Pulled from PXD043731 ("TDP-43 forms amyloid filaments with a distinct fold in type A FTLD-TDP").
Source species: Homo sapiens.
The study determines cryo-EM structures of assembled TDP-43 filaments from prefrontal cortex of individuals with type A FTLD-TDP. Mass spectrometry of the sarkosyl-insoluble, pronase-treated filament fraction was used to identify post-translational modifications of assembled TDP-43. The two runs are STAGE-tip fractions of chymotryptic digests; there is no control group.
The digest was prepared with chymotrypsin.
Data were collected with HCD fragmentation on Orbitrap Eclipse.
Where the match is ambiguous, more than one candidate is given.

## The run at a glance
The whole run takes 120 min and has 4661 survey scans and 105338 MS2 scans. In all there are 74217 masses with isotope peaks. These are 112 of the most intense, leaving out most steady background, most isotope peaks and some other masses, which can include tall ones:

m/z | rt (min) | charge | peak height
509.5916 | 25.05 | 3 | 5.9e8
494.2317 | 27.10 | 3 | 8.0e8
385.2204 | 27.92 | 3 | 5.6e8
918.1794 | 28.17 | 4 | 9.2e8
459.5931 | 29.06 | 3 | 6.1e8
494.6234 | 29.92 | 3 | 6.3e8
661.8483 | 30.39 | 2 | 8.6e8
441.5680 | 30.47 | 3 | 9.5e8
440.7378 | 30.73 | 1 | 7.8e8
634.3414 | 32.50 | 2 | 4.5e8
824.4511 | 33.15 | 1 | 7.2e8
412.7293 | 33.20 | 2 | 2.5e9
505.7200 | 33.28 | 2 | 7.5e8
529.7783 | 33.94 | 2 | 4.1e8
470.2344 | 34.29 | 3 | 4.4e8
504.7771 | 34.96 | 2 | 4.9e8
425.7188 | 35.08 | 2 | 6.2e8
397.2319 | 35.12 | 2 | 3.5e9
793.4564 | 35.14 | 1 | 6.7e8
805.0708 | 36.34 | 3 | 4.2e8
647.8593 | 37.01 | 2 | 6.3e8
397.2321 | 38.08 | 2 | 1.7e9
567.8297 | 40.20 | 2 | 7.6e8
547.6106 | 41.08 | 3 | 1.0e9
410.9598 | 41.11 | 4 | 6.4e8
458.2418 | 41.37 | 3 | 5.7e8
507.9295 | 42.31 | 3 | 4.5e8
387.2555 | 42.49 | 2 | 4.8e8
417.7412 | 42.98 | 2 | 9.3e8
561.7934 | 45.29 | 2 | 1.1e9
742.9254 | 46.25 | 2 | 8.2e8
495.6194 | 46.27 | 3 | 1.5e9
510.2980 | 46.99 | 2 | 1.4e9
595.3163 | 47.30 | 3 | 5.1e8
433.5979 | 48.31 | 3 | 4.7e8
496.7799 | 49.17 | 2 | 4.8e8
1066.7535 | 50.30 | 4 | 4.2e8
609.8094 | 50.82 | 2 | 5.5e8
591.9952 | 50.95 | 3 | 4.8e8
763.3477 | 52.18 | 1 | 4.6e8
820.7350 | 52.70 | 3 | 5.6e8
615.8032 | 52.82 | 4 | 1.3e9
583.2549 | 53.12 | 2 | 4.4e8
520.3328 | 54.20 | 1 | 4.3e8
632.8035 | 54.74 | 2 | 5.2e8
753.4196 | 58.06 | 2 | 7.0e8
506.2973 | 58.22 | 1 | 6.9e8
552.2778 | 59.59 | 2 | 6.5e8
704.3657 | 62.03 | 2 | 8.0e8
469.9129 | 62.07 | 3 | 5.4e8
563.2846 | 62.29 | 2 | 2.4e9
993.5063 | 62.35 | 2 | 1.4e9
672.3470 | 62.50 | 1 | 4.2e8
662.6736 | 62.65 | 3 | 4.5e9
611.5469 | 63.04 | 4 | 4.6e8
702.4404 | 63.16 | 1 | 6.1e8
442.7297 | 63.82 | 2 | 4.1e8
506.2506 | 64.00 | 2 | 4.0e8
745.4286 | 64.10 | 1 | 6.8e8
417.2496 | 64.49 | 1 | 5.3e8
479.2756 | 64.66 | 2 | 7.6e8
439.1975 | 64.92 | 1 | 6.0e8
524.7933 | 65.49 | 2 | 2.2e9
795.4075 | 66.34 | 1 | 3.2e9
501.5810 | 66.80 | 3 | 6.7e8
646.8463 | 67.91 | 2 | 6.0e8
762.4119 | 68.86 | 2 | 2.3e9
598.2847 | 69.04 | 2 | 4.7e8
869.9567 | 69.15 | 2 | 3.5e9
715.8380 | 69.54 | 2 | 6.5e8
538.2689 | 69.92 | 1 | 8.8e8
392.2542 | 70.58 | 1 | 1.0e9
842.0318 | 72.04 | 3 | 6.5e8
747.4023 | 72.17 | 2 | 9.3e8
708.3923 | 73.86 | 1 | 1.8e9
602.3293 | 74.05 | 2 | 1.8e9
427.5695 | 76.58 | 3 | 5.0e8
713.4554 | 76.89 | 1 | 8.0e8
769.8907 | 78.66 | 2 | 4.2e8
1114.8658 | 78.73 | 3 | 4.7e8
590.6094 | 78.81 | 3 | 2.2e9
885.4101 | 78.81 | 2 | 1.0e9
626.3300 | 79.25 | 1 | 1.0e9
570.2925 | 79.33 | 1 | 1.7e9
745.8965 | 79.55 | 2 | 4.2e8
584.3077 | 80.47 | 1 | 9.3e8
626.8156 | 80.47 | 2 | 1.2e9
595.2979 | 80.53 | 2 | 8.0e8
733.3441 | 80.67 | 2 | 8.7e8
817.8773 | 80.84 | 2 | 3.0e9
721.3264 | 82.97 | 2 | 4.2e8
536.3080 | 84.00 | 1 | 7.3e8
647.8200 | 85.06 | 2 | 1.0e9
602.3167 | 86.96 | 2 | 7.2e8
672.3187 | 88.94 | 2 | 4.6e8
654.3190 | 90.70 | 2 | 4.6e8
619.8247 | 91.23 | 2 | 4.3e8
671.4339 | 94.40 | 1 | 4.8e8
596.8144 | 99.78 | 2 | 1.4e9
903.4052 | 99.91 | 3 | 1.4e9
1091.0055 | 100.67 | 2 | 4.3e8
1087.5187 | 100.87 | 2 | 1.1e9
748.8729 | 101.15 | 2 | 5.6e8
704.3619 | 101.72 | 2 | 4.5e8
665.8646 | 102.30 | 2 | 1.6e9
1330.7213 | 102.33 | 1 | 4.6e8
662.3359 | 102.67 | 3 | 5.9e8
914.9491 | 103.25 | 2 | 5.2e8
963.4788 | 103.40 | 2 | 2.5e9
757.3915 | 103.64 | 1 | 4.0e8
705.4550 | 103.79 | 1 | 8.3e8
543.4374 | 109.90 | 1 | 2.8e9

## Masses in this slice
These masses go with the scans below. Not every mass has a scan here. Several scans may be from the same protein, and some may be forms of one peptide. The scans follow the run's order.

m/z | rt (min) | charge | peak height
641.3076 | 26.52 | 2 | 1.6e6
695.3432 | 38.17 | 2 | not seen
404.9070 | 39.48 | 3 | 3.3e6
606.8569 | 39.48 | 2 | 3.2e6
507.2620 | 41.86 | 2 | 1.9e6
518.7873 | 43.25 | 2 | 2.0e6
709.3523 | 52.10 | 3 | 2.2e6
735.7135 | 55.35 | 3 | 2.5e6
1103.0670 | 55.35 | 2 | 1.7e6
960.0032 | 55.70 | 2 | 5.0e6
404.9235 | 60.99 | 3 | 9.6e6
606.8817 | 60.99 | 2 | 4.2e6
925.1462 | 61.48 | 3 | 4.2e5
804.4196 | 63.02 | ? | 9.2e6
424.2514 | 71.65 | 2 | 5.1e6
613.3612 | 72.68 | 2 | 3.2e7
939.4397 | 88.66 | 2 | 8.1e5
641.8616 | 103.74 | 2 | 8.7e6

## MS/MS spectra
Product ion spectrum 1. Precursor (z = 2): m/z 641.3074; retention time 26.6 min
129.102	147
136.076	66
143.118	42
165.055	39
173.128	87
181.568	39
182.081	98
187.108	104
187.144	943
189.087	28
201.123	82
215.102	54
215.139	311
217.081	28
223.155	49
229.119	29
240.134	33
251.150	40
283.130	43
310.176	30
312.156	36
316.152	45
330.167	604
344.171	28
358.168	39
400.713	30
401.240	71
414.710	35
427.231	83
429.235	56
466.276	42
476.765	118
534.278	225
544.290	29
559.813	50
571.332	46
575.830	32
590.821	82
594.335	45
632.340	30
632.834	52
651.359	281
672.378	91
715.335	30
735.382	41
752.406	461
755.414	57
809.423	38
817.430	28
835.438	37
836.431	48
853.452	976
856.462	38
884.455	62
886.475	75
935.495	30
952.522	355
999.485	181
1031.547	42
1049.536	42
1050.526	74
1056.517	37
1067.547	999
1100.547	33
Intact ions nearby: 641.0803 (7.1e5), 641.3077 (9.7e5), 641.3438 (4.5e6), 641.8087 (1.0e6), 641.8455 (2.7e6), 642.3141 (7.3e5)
Peak annotations: b9 (999.485), y1 (182.081), a2 (173.128), b2 (201.123), Y immonium (136.076), b8 (884.455), b7 (755.414), y2 (283.130), a8 (856.462), b3-NH3 (312.156), b10 (1100.547)
Peptide candidates:
1. SLQRGVNEDTY - leaning, 75%
Protein: Mitochondrial glutamate carrier 1 (SLC25A22, Q9H936), if the peptide is right

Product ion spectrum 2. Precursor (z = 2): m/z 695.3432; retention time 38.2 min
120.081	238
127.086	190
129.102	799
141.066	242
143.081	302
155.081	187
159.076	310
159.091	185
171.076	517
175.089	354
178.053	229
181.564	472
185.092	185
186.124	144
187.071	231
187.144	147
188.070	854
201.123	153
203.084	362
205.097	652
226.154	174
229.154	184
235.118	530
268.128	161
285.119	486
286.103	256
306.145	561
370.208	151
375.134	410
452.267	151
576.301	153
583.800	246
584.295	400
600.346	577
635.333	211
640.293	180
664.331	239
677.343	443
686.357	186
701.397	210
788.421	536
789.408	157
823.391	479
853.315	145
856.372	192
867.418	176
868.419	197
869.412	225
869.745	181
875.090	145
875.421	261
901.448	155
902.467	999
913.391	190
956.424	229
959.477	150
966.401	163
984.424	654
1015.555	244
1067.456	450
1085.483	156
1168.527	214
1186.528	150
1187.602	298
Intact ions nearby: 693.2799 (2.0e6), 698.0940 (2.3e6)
Peak annotations: y8 (902.467), y5 (600.346), y7 (788.421), b4 (375.134), b2 (203.084), a2 (175.089), y11 (1187.602), y9 (1015.555), y6 (701.397)
Peptide candidates:
1. MAGDINSTPTLNR - confident, 99%
Protein: Adhesion G protein-coupled receptor L1 (ADGRL1, O94910)

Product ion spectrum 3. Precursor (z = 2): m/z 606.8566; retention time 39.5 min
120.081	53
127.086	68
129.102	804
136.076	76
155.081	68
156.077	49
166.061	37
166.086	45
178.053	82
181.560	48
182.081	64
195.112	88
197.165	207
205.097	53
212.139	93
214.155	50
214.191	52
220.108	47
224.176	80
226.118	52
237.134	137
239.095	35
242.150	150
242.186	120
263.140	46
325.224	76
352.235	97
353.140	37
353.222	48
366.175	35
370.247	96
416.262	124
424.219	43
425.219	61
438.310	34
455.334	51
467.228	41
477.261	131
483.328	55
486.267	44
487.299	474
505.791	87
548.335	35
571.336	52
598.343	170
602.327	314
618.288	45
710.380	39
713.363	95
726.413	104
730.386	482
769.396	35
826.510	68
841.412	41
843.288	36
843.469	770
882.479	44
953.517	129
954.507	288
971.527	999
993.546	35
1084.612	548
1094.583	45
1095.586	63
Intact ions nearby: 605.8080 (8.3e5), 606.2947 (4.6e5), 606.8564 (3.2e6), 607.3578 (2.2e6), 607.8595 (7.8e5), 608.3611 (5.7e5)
Peak annotations: y9 (971.527), y8 (843.469), y10 (1084.612), y7 (730.386), y5 (487.299), y6 (602.327), y9-NH3 (954.507), precursor-NH3^2 (598.343), int IQ (242.150), y9-H2O^2 (477.261), y9-H2O (953.517), y4 (416.262), b2 (242.186), b6 (726.413), b3-H2O (352.235), b3 (370.247), y7-NH3 (713.363), b9^2 (505.791), b2-H2O (224.176), b4 (483.328), a2 (214.191), a4 (455.334), int IQ-CO (214.155), b3-NH3 (353.222), y9^2 (486.267), b9-NH3 (993.546)
Peptide candidates:
1. KIQLQDAGRIA - fairly confident, 95%
Protein: Mitochondrial glutamate carrier 1 (SLC25A22, Q9H936) (or a close relative)

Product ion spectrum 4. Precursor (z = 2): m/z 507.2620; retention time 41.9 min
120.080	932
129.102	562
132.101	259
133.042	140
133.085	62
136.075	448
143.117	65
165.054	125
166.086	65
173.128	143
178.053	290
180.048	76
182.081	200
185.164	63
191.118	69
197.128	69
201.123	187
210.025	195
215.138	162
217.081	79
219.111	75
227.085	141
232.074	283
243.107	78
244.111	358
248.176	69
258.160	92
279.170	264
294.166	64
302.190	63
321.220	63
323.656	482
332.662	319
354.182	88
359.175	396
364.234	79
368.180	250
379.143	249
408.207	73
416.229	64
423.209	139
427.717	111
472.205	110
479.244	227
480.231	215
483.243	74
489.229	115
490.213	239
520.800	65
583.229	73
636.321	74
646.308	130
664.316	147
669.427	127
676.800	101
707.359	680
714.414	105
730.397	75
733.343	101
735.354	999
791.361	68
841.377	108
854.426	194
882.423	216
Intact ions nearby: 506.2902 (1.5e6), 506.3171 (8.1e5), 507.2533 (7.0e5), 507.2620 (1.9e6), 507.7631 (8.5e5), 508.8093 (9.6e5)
Peak annotations: b7 (735.354), F immonium (120.080), a7 (707.359), b6-H2O^2 (323.656), b7-H2O^2 (359.175), b6^2 (332.662), y2 (279.170), y1 (132.101), b7^2 (368.180), b8 (882.423), b4 (480.231), a8 (854.426), b6 (664.316), b3 (423.209), b6-H2O (646.308), a6 (636.321), b2 (294.166)
Peptide candidates:
1. RHEGPSAFL - fairly confident, 90%
Protein: Mitochondrial glutamate carrier 1 (SLC25A22, Q9H936)

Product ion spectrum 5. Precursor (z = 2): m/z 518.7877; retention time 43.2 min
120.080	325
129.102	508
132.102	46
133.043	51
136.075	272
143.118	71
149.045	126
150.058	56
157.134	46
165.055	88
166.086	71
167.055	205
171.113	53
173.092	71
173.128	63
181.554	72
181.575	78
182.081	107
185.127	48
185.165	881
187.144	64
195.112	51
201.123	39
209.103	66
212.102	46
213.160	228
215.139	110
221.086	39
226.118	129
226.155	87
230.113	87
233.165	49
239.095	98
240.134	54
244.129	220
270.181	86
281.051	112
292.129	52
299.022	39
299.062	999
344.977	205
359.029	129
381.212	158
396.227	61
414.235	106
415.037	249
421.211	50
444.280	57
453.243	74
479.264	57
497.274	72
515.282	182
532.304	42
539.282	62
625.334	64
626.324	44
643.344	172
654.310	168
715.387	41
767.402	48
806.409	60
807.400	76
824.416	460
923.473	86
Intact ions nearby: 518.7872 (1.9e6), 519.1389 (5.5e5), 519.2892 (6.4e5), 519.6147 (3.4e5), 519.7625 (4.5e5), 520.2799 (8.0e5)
Peak annotations: a2 (185.165), y7 (824.416), Y immonium (136.075), b2 (213.160), y5 (654.310), y1 (182.081), int GIDK (414.235), b3 (270.181), y8-H2O^2 (453.243), y4 (539.282), y7-H2O (806.409), y2-H2O (292.129)
Peptide candidates:
1. LVGIDKTQY - confident, 99%
Protein: Adhesion G protein-coupled receptor L1 (ADGRL1, O94910)

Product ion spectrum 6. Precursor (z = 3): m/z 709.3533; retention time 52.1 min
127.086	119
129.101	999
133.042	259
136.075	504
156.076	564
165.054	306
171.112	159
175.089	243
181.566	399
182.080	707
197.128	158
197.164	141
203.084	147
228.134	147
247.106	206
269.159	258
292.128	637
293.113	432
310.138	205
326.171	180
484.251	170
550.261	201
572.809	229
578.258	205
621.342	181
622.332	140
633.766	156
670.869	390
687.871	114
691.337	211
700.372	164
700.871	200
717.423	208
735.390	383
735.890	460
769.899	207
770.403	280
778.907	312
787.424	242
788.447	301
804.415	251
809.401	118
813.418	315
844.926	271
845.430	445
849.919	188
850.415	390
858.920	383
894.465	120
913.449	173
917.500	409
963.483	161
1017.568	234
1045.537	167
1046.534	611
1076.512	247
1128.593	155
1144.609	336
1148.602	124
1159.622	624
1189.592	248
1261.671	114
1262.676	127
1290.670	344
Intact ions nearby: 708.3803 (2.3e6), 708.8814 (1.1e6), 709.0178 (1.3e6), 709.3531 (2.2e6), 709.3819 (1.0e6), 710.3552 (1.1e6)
Peak annotations: y1 (182.080), y2-H2O (292.128), b9 isotope (1046.534), Y immonium (136.075), b13^2 isotope (735.890), y2-NH3 (293.113), b15-NH3^2 (850.415), b12^2 (670.869), b13^2 (735.390), b15^2 (858.920), b10 (1144.609), b14^2 (778.907), b14-H2O^2 isotope (770.403), C(cam) immonium (133.042), a2 (175.089), b10^2 (572.809), b14-H2O^2 (769.899), y2 (310.138), b15-H2O^2 (849.919), int PVE (326.171), b9 (1045.537), b17-H2O^2 (963.483), b2 (203.084)
Peptide candidates:
1. AMTEKQVTRVPVESC(+57.02)VQY picked at isotope +1 - confident, 99%
Protein: Plexin-A1 (PLXNA1, Q9UIW2)

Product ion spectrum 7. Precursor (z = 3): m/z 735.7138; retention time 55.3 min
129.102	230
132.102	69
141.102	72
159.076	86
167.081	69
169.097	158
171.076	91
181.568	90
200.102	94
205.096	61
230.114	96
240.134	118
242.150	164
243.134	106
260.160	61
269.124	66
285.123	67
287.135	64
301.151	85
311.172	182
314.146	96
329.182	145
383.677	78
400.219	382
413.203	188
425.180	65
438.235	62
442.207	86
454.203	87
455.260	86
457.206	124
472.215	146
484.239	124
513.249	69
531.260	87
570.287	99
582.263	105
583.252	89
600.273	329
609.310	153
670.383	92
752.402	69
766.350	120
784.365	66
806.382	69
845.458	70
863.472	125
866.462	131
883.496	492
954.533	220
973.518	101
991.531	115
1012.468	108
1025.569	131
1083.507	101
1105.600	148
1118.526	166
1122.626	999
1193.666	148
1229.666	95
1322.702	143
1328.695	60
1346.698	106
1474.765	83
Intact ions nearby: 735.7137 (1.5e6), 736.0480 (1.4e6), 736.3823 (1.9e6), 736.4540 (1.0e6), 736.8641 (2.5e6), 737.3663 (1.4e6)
Peak annotations: y11 (1122.626), y8 (883.496), b7 (600.273), y9 (954.533), int PSVE (413.203), int APAA (311.172), y2-H2O (242.150), int AP (169.097), y11-NH3 (1105.600), y12 (1193.666), b6 (472.215), y13 (1322.702), y10 (1025.569), y8-NH3 (866.462), int PSVEA (484.239), b9-H2O (766.350), int APA (240.134), b11 (1012.468), y2-NH3 (243.134), b7-H2O (582.263), b12 (1083.507), int AQGG (314.146), int TQ (230.114), int AQ (200.102), b7-NH3 (583.252), b6-H2O (454.203), b2 (159.076), int ATQ (301.151), int AP-CO (141.102), y1 (132.102), b3-H2O (269.124), b9 (784.365), b3 (287.135), y2 (260.160)
Peptide candidates:
1. SAQGGAQPSVEAPAAPRPTATQL - confident, 99%
Protein: Mitochondrial glutamate carrier 1 (SLC25A22, Q9H936)

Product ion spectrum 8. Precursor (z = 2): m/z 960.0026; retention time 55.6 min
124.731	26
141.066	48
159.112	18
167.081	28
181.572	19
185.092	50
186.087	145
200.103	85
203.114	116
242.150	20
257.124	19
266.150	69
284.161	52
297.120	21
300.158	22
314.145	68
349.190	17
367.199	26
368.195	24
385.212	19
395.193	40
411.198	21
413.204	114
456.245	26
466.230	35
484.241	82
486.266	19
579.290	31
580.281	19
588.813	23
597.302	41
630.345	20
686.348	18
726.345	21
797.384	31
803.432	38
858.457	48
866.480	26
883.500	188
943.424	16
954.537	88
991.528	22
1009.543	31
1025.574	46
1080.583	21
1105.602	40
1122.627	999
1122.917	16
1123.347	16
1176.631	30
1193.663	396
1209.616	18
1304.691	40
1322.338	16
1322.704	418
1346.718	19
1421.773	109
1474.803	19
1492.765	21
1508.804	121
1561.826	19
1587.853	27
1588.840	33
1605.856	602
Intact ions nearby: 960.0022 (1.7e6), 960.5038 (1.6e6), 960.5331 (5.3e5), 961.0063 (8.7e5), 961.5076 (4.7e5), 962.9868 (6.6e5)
Compared with scan 7, the neutral mass is about 286.13 Da lighter. The peaks in common include that scan's y8, y9, y10, y11, y12 and y13. Moved by the same mass: scan 7's b6 to 186.087 (b3 here), b7 to 314.145 (b4 here), b11 to 726.345 (b8 here), b12 to 797.384 (b9 here).
Peak annotations: y11 (1122.627), y16 (1605.856), y13 (1322.704), y12 (1193.663), y8 (883.500), b3 (186.087), y15 (1508.804), int PSVE (413.204), y14 (1421.773), y9 (954.537), int AQ (200.103), int PSVEA (484.241), int PSV-H2O (266.150), b4 (314.145), int PSV (284.161), int PS (185.092), y17-H2O^2 (858.457), y10 (1025.574), b7 (597.302), y11-NH3 (1105.602), y13-H2O (1304.691), y16^2 (803.432), y16-NH3 (1588.840), b7-H2O (579.290), b9 (797.384), y12-NH3 (1176.631), int PS-H2O (167.081), y16-H2O (1587.853), y8-NH3 (866.480), int VEA (300.158), b4-NH3 (297.120), b5 (411.198), b8 (726.345), y2-H2O (242.150), y6 (630.345), int GAQ (257.124)
Peptide candidates:
1. GGAQPSVEAPAAPRPTATQL - confident, 99%
Protein: Mitochondrial glutamate carrier 1 (SLC25A22, Q9H936)

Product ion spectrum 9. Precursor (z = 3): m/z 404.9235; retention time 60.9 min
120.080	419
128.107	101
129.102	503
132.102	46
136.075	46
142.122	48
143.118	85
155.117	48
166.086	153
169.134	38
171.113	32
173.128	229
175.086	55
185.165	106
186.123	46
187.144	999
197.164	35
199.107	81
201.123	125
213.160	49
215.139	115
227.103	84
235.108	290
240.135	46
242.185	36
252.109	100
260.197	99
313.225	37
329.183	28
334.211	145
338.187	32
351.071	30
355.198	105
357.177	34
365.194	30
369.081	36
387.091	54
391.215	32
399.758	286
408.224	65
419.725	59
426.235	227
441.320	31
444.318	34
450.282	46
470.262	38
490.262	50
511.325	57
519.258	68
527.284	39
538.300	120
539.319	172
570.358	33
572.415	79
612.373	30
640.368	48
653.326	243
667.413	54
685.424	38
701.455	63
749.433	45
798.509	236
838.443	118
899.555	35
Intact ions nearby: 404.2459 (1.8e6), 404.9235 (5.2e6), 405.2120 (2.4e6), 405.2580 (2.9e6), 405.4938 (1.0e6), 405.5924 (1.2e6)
Peak annotations: y3^2 (187.144), y7^2 (399.758), y7 (798.509), int PEKA (426.235), int PEKAI (539.319), b2 (215.139), int PEK (355.198), y2 (260.197), y5 (572.415), y6 (701.455), int PEKAIK (667.413), y8^2 (450.282), y1 (132.102), int KAI (313.225), y2-H2O (242.185), y8 (899.555), y4 (444.318), int KAIK (441.320), int EKA (329.183)
Peptide candidates:
1. TLVTPEKAIKL - confident, 99%
Protein: Mitochondrial glutamate carrier 1 (SLC25A22, Q9H936) (or a close relative)

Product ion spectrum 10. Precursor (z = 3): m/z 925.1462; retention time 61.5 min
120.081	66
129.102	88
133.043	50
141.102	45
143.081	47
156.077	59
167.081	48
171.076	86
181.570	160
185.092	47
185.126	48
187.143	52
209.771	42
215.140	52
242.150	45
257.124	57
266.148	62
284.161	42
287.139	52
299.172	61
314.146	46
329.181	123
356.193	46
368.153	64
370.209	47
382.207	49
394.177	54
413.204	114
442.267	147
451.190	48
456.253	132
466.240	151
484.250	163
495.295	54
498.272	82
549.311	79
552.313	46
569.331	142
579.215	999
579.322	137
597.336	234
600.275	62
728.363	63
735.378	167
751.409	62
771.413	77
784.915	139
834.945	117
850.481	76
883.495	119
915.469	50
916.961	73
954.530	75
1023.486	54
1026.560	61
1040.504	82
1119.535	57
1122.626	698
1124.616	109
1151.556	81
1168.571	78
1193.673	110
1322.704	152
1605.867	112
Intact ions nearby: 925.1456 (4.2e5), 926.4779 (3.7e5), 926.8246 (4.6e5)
Compared with scan 7, this peptide measures about 568.30 Da heavier. The peaks in common include that scan's y8, y9, y11, y12 and y13. Moved by the same mass: scan 7's b6 to 1040.504 (b12 here), b7 to 1168.571 (b13 here).
Peak annotations: y11 (1122.626), y12^2 (597.336), y13 (1322.704), int QLS (329.181), y8 (883.495), int PSVE (413.204), y16 (1605.867), y12 (1193.673), b12 (1040.504), b13-NH3 (1151.556), b13 (1168.571), y9 (954.530), int PSV-H2O (266.148), int GQL (299.172), int AQG (257.124), b12-NH3 (1023.486), b2 (143.081), int QGQ (314.146), y2-H2O (242.150), int PSV (284.161)
Peptide candidates:
1. AAQGQLSAQGGAQPSVEAPAAPRPTATQL - fairly confident, 90%
Protein: Mitochondrial glutamate carrier 1 (SLC25A22, Q9H936)

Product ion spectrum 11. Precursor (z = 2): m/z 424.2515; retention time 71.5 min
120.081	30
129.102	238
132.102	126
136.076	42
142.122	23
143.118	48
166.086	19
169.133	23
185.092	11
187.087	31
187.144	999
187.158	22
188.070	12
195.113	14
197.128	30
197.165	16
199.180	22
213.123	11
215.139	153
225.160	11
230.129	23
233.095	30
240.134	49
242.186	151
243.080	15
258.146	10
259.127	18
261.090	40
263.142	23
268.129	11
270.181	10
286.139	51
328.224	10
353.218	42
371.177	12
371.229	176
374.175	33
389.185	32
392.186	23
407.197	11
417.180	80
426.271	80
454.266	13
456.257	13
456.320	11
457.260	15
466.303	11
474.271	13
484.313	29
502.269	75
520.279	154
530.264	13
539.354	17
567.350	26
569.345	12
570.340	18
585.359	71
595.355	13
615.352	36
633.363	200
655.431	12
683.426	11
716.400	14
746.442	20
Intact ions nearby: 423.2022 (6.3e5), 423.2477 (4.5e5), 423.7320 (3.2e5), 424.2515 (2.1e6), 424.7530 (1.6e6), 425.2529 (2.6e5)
Peak annotations: a2 (187.144), y5 (633.363), int LKE (371.229), y4 (520.279), b2 (215.139), int LK (242.186), y1 (132.102), y4-H2O (502.269), b5 (585.359), int KE-H2O (240.134), int LKE-H2O (353.218), int EM (261.090), y5-H2O (615.352), y3-H2O (374.175), int KEM (389.185), int EM-CO (233.095), b2-H2O (197.128), int LLKE (484.313), b5-H2O (567.350), y3 (392.186), y2 (263.142), y6 (746.442), int EM-H2O (243.080), b6 (716.400), int KEM-H2O (371.177), b4 (456.320), int KE (258.146), b3 (328.224)
Peptide candidates:
1. TLLKEML - confident, 99%
Protein: Mitochondrial glutamate carrier 1 (SLC25A22, Q9H936)

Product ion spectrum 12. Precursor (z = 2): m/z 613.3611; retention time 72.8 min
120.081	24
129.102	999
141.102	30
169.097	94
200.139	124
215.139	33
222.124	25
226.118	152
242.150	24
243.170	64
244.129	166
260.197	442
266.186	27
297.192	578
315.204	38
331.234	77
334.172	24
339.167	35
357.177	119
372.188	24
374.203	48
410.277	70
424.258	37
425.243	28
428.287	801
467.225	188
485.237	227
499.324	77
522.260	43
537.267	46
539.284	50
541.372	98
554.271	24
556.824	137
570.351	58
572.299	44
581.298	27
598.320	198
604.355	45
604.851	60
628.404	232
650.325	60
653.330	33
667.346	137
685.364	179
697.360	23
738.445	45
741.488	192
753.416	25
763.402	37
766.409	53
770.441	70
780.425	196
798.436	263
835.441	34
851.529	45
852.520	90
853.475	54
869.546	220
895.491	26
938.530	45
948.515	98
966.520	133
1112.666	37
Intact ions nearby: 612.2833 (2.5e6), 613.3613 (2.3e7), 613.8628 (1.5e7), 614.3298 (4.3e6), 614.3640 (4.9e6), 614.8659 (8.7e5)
Peak annotations: y4 (428.287), int PAK (297.192), y2 (260.197), b7 (798.436), y6 (628.404), b4 (485.237), y8 (869.546), b5 (598.320), b7-H2O (780.425), y7 (741.488), b4-H2O (467.225), int DK (244.129), b6-H2O (667.346), b9 (966.520), int AK (200.139), b3 (357.177), y5 (541.372), b9-H2O (948.515), int PA (169.097), y8-NH3 (852.520), y3 (331.234), y9^2 (499.324), a7 (770.441), y4-H2O (410.277), y2-NH3 (243.170), precursor-NH3^2 (604.851), y8-H2O (851.529), precursor-H2O^2 (604.355), a9 (938.530), y10 (1112.666), b3-H2O (339.167), int PA-CO (141.102), b5-NH3 (581.298), b8 (895.491), int QI (242.150), b6-H2O^2 (334.172), int DKQ (372.188)
Peptide candidates:
1. (+42.01)-ADKQISLPAKL - confident, 99%
Protein: Mitochondrial glutamate carrier 1 (SLC25A22, Q9H936)

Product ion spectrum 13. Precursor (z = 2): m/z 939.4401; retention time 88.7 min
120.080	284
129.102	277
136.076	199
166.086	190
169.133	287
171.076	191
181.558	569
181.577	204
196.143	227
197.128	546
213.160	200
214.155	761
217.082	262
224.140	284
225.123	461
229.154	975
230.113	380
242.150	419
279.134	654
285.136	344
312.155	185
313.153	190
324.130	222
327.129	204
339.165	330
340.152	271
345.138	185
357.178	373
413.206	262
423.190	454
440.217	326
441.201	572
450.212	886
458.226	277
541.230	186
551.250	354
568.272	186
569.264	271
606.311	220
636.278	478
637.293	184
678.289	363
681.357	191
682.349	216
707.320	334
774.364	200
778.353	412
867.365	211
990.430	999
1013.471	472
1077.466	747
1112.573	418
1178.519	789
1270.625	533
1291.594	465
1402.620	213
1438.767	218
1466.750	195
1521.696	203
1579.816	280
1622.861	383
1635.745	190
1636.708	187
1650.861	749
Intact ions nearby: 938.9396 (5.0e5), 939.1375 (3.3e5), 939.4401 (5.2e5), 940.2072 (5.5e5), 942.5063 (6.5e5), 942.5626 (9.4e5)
Peak annotations: y9 (990.430), y3 (450.212), y11 (1178.519), a2 (214.155), y10 (1077.466), b4-NH3 (441.201), y5 (636.278), y12 (1291.594), b2-NH3 (225.123), b2 (242.150), y7 (778.353), int TQ (230.113), b3 (357.178), int HF (285.136), y6 (707.320), b3-H2O (339.165), b4-H2O (440.217), F immonium (120.080), b2-H2O (224.140), b4 (458.226), b5-NH3 (569.264), b3-NH3 (340.152), int DT (217.082), int GEH (324.130), b6-NH3 (682.349), y13-NH3 (1402.620), int DTQ-H2O (327.129), b15-NH3^2 (774.364), b6-H2O (681.357), y2 (313.153), y1 (166.086), y15 (1635.745), b5-H2O (568.272), int DTQ (345.138), y12-H2O^2 (637.293)
Peptide candidates:
1. QLDTQLTSPDAAGEHFF picked at isotope +1 - confident, 99%
Protein: Plexin-A1 (PLXNA1, Q9UIW2)

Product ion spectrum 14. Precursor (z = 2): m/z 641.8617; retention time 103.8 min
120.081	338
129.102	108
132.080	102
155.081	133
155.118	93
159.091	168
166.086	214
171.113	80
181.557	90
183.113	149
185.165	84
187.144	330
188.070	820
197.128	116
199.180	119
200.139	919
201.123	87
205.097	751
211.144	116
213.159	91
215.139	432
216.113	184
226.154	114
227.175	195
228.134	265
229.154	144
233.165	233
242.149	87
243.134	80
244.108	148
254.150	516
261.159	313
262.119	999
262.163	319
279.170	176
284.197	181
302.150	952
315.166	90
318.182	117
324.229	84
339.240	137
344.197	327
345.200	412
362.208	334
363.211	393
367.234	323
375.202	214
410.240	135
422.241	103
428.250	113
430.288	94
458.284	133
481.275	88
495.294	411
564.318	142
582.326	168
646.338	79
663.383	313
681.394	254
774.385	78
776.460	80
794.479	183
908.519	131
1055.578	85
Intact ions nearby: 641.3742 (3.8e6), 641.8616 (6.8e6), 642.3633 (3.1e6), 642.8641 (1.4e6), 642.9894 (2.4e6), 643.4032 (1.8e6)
Peak annotations: y2 (262.119), a2 (200.139), y1 (205.097), int PGV (254.150), int PGVIQ (495.294), int IPGV (367.234), b2 (228.134), y3 (375.202), int PGVIQS (582.326), W immonium (159.091), y2-H2O (244.108), b9 (908.519), int VIQS (428.250), int QSV (315.166), b5 (481.275), y10 (1055.578)
Peptide candidates:
1. NIPGVIQSVIGW - fairly confident, 85%
Protein: Phosphatidate cytidylyltransferase 2 (CDS2, O95674)

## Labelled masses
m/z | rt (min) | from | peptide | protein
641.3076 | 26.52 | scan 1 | SLQRGVNEDTY (uncertain) | SLC25A22, if the peptide is right
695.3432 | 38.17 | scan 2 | MAGDINSTPTLNR | ADGRL1
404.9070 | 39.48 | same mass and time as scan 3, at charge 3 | KIQLQDAGRIA | SLC25A22 (or a close relative)
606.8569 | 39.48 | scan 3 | KIQLQDAGRIA | SLC25A22 (or a close relative)
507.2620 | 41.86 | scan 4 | RHEGPSAFL | SLC25A22
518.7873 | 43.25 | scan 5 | LVGIDKTQY | ADGRL1
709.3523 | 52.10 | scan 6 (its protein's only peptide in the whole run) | AMTEKQVTRVPVESC(+57.02)VQY picked at isotope +1 | PLXNA1 (rests on one peptide)
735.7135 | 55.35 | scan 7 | SAQGGAQPSVEAPAAPRPTATQL | SLC25A22
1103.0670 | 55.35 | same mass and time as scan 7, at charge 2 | SAQGGAQPSVEAPAAPRPTATQL | SLC25A22
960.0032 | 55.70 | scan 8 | GGAQPSVEAPAAPRPTATQL | SLC25A22
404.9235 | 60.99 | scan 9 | TLVTPEKAIKL | SLC25A22 (or a close relative)
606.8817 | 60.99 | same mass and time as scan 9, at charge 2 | TLVTPEKAIKL | SLC25A22 (or a close relative)
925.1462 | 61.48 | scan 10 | AAQGQLSAQGGAQPSVEAPAAPRPTATQL | SLC25A22
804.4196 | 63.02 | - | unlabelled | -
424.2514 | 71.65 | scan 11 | TLLKEML | SLC25A22
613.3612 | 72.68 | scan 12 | (+42.01)-ADKQISLPAKL | SLC25A22
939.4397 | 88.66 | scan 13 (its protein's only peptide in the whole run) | QLDTQLTSPDAAGEHFF picked at isotope +1 | PLXNA1 (rests on one peptide)
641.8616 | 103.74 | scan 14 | NIPGVIQSVIGW | CDS2

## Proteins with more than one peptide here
- Scans 2 and 5: 2 peptides of Adhesion G protein-coupled receptor L1 (ADGRL1, O94910). These scans cover residues 911-919 and 1166-1178 of its 1474 residues.
- Scans 3, 4, 7, 8, 9, 10, 11 and 12: 8 peptides of Mitochondrial glutamate carrier 1 (SLC25A22, Q9H936). These scans cover residues 2-12, 74-84, 102-108, 128-138, 145-173 and 277-285 of its 323 residues. 2 of the peptides could also come from a close relative. Scan 1 may belong here too.
- Scans 6 and 13: 2 peptides of Plexin-A1 (PLXNA1, Q9UIW2). These scans cover residues 262-278 and 501-518 of its 1896 residues.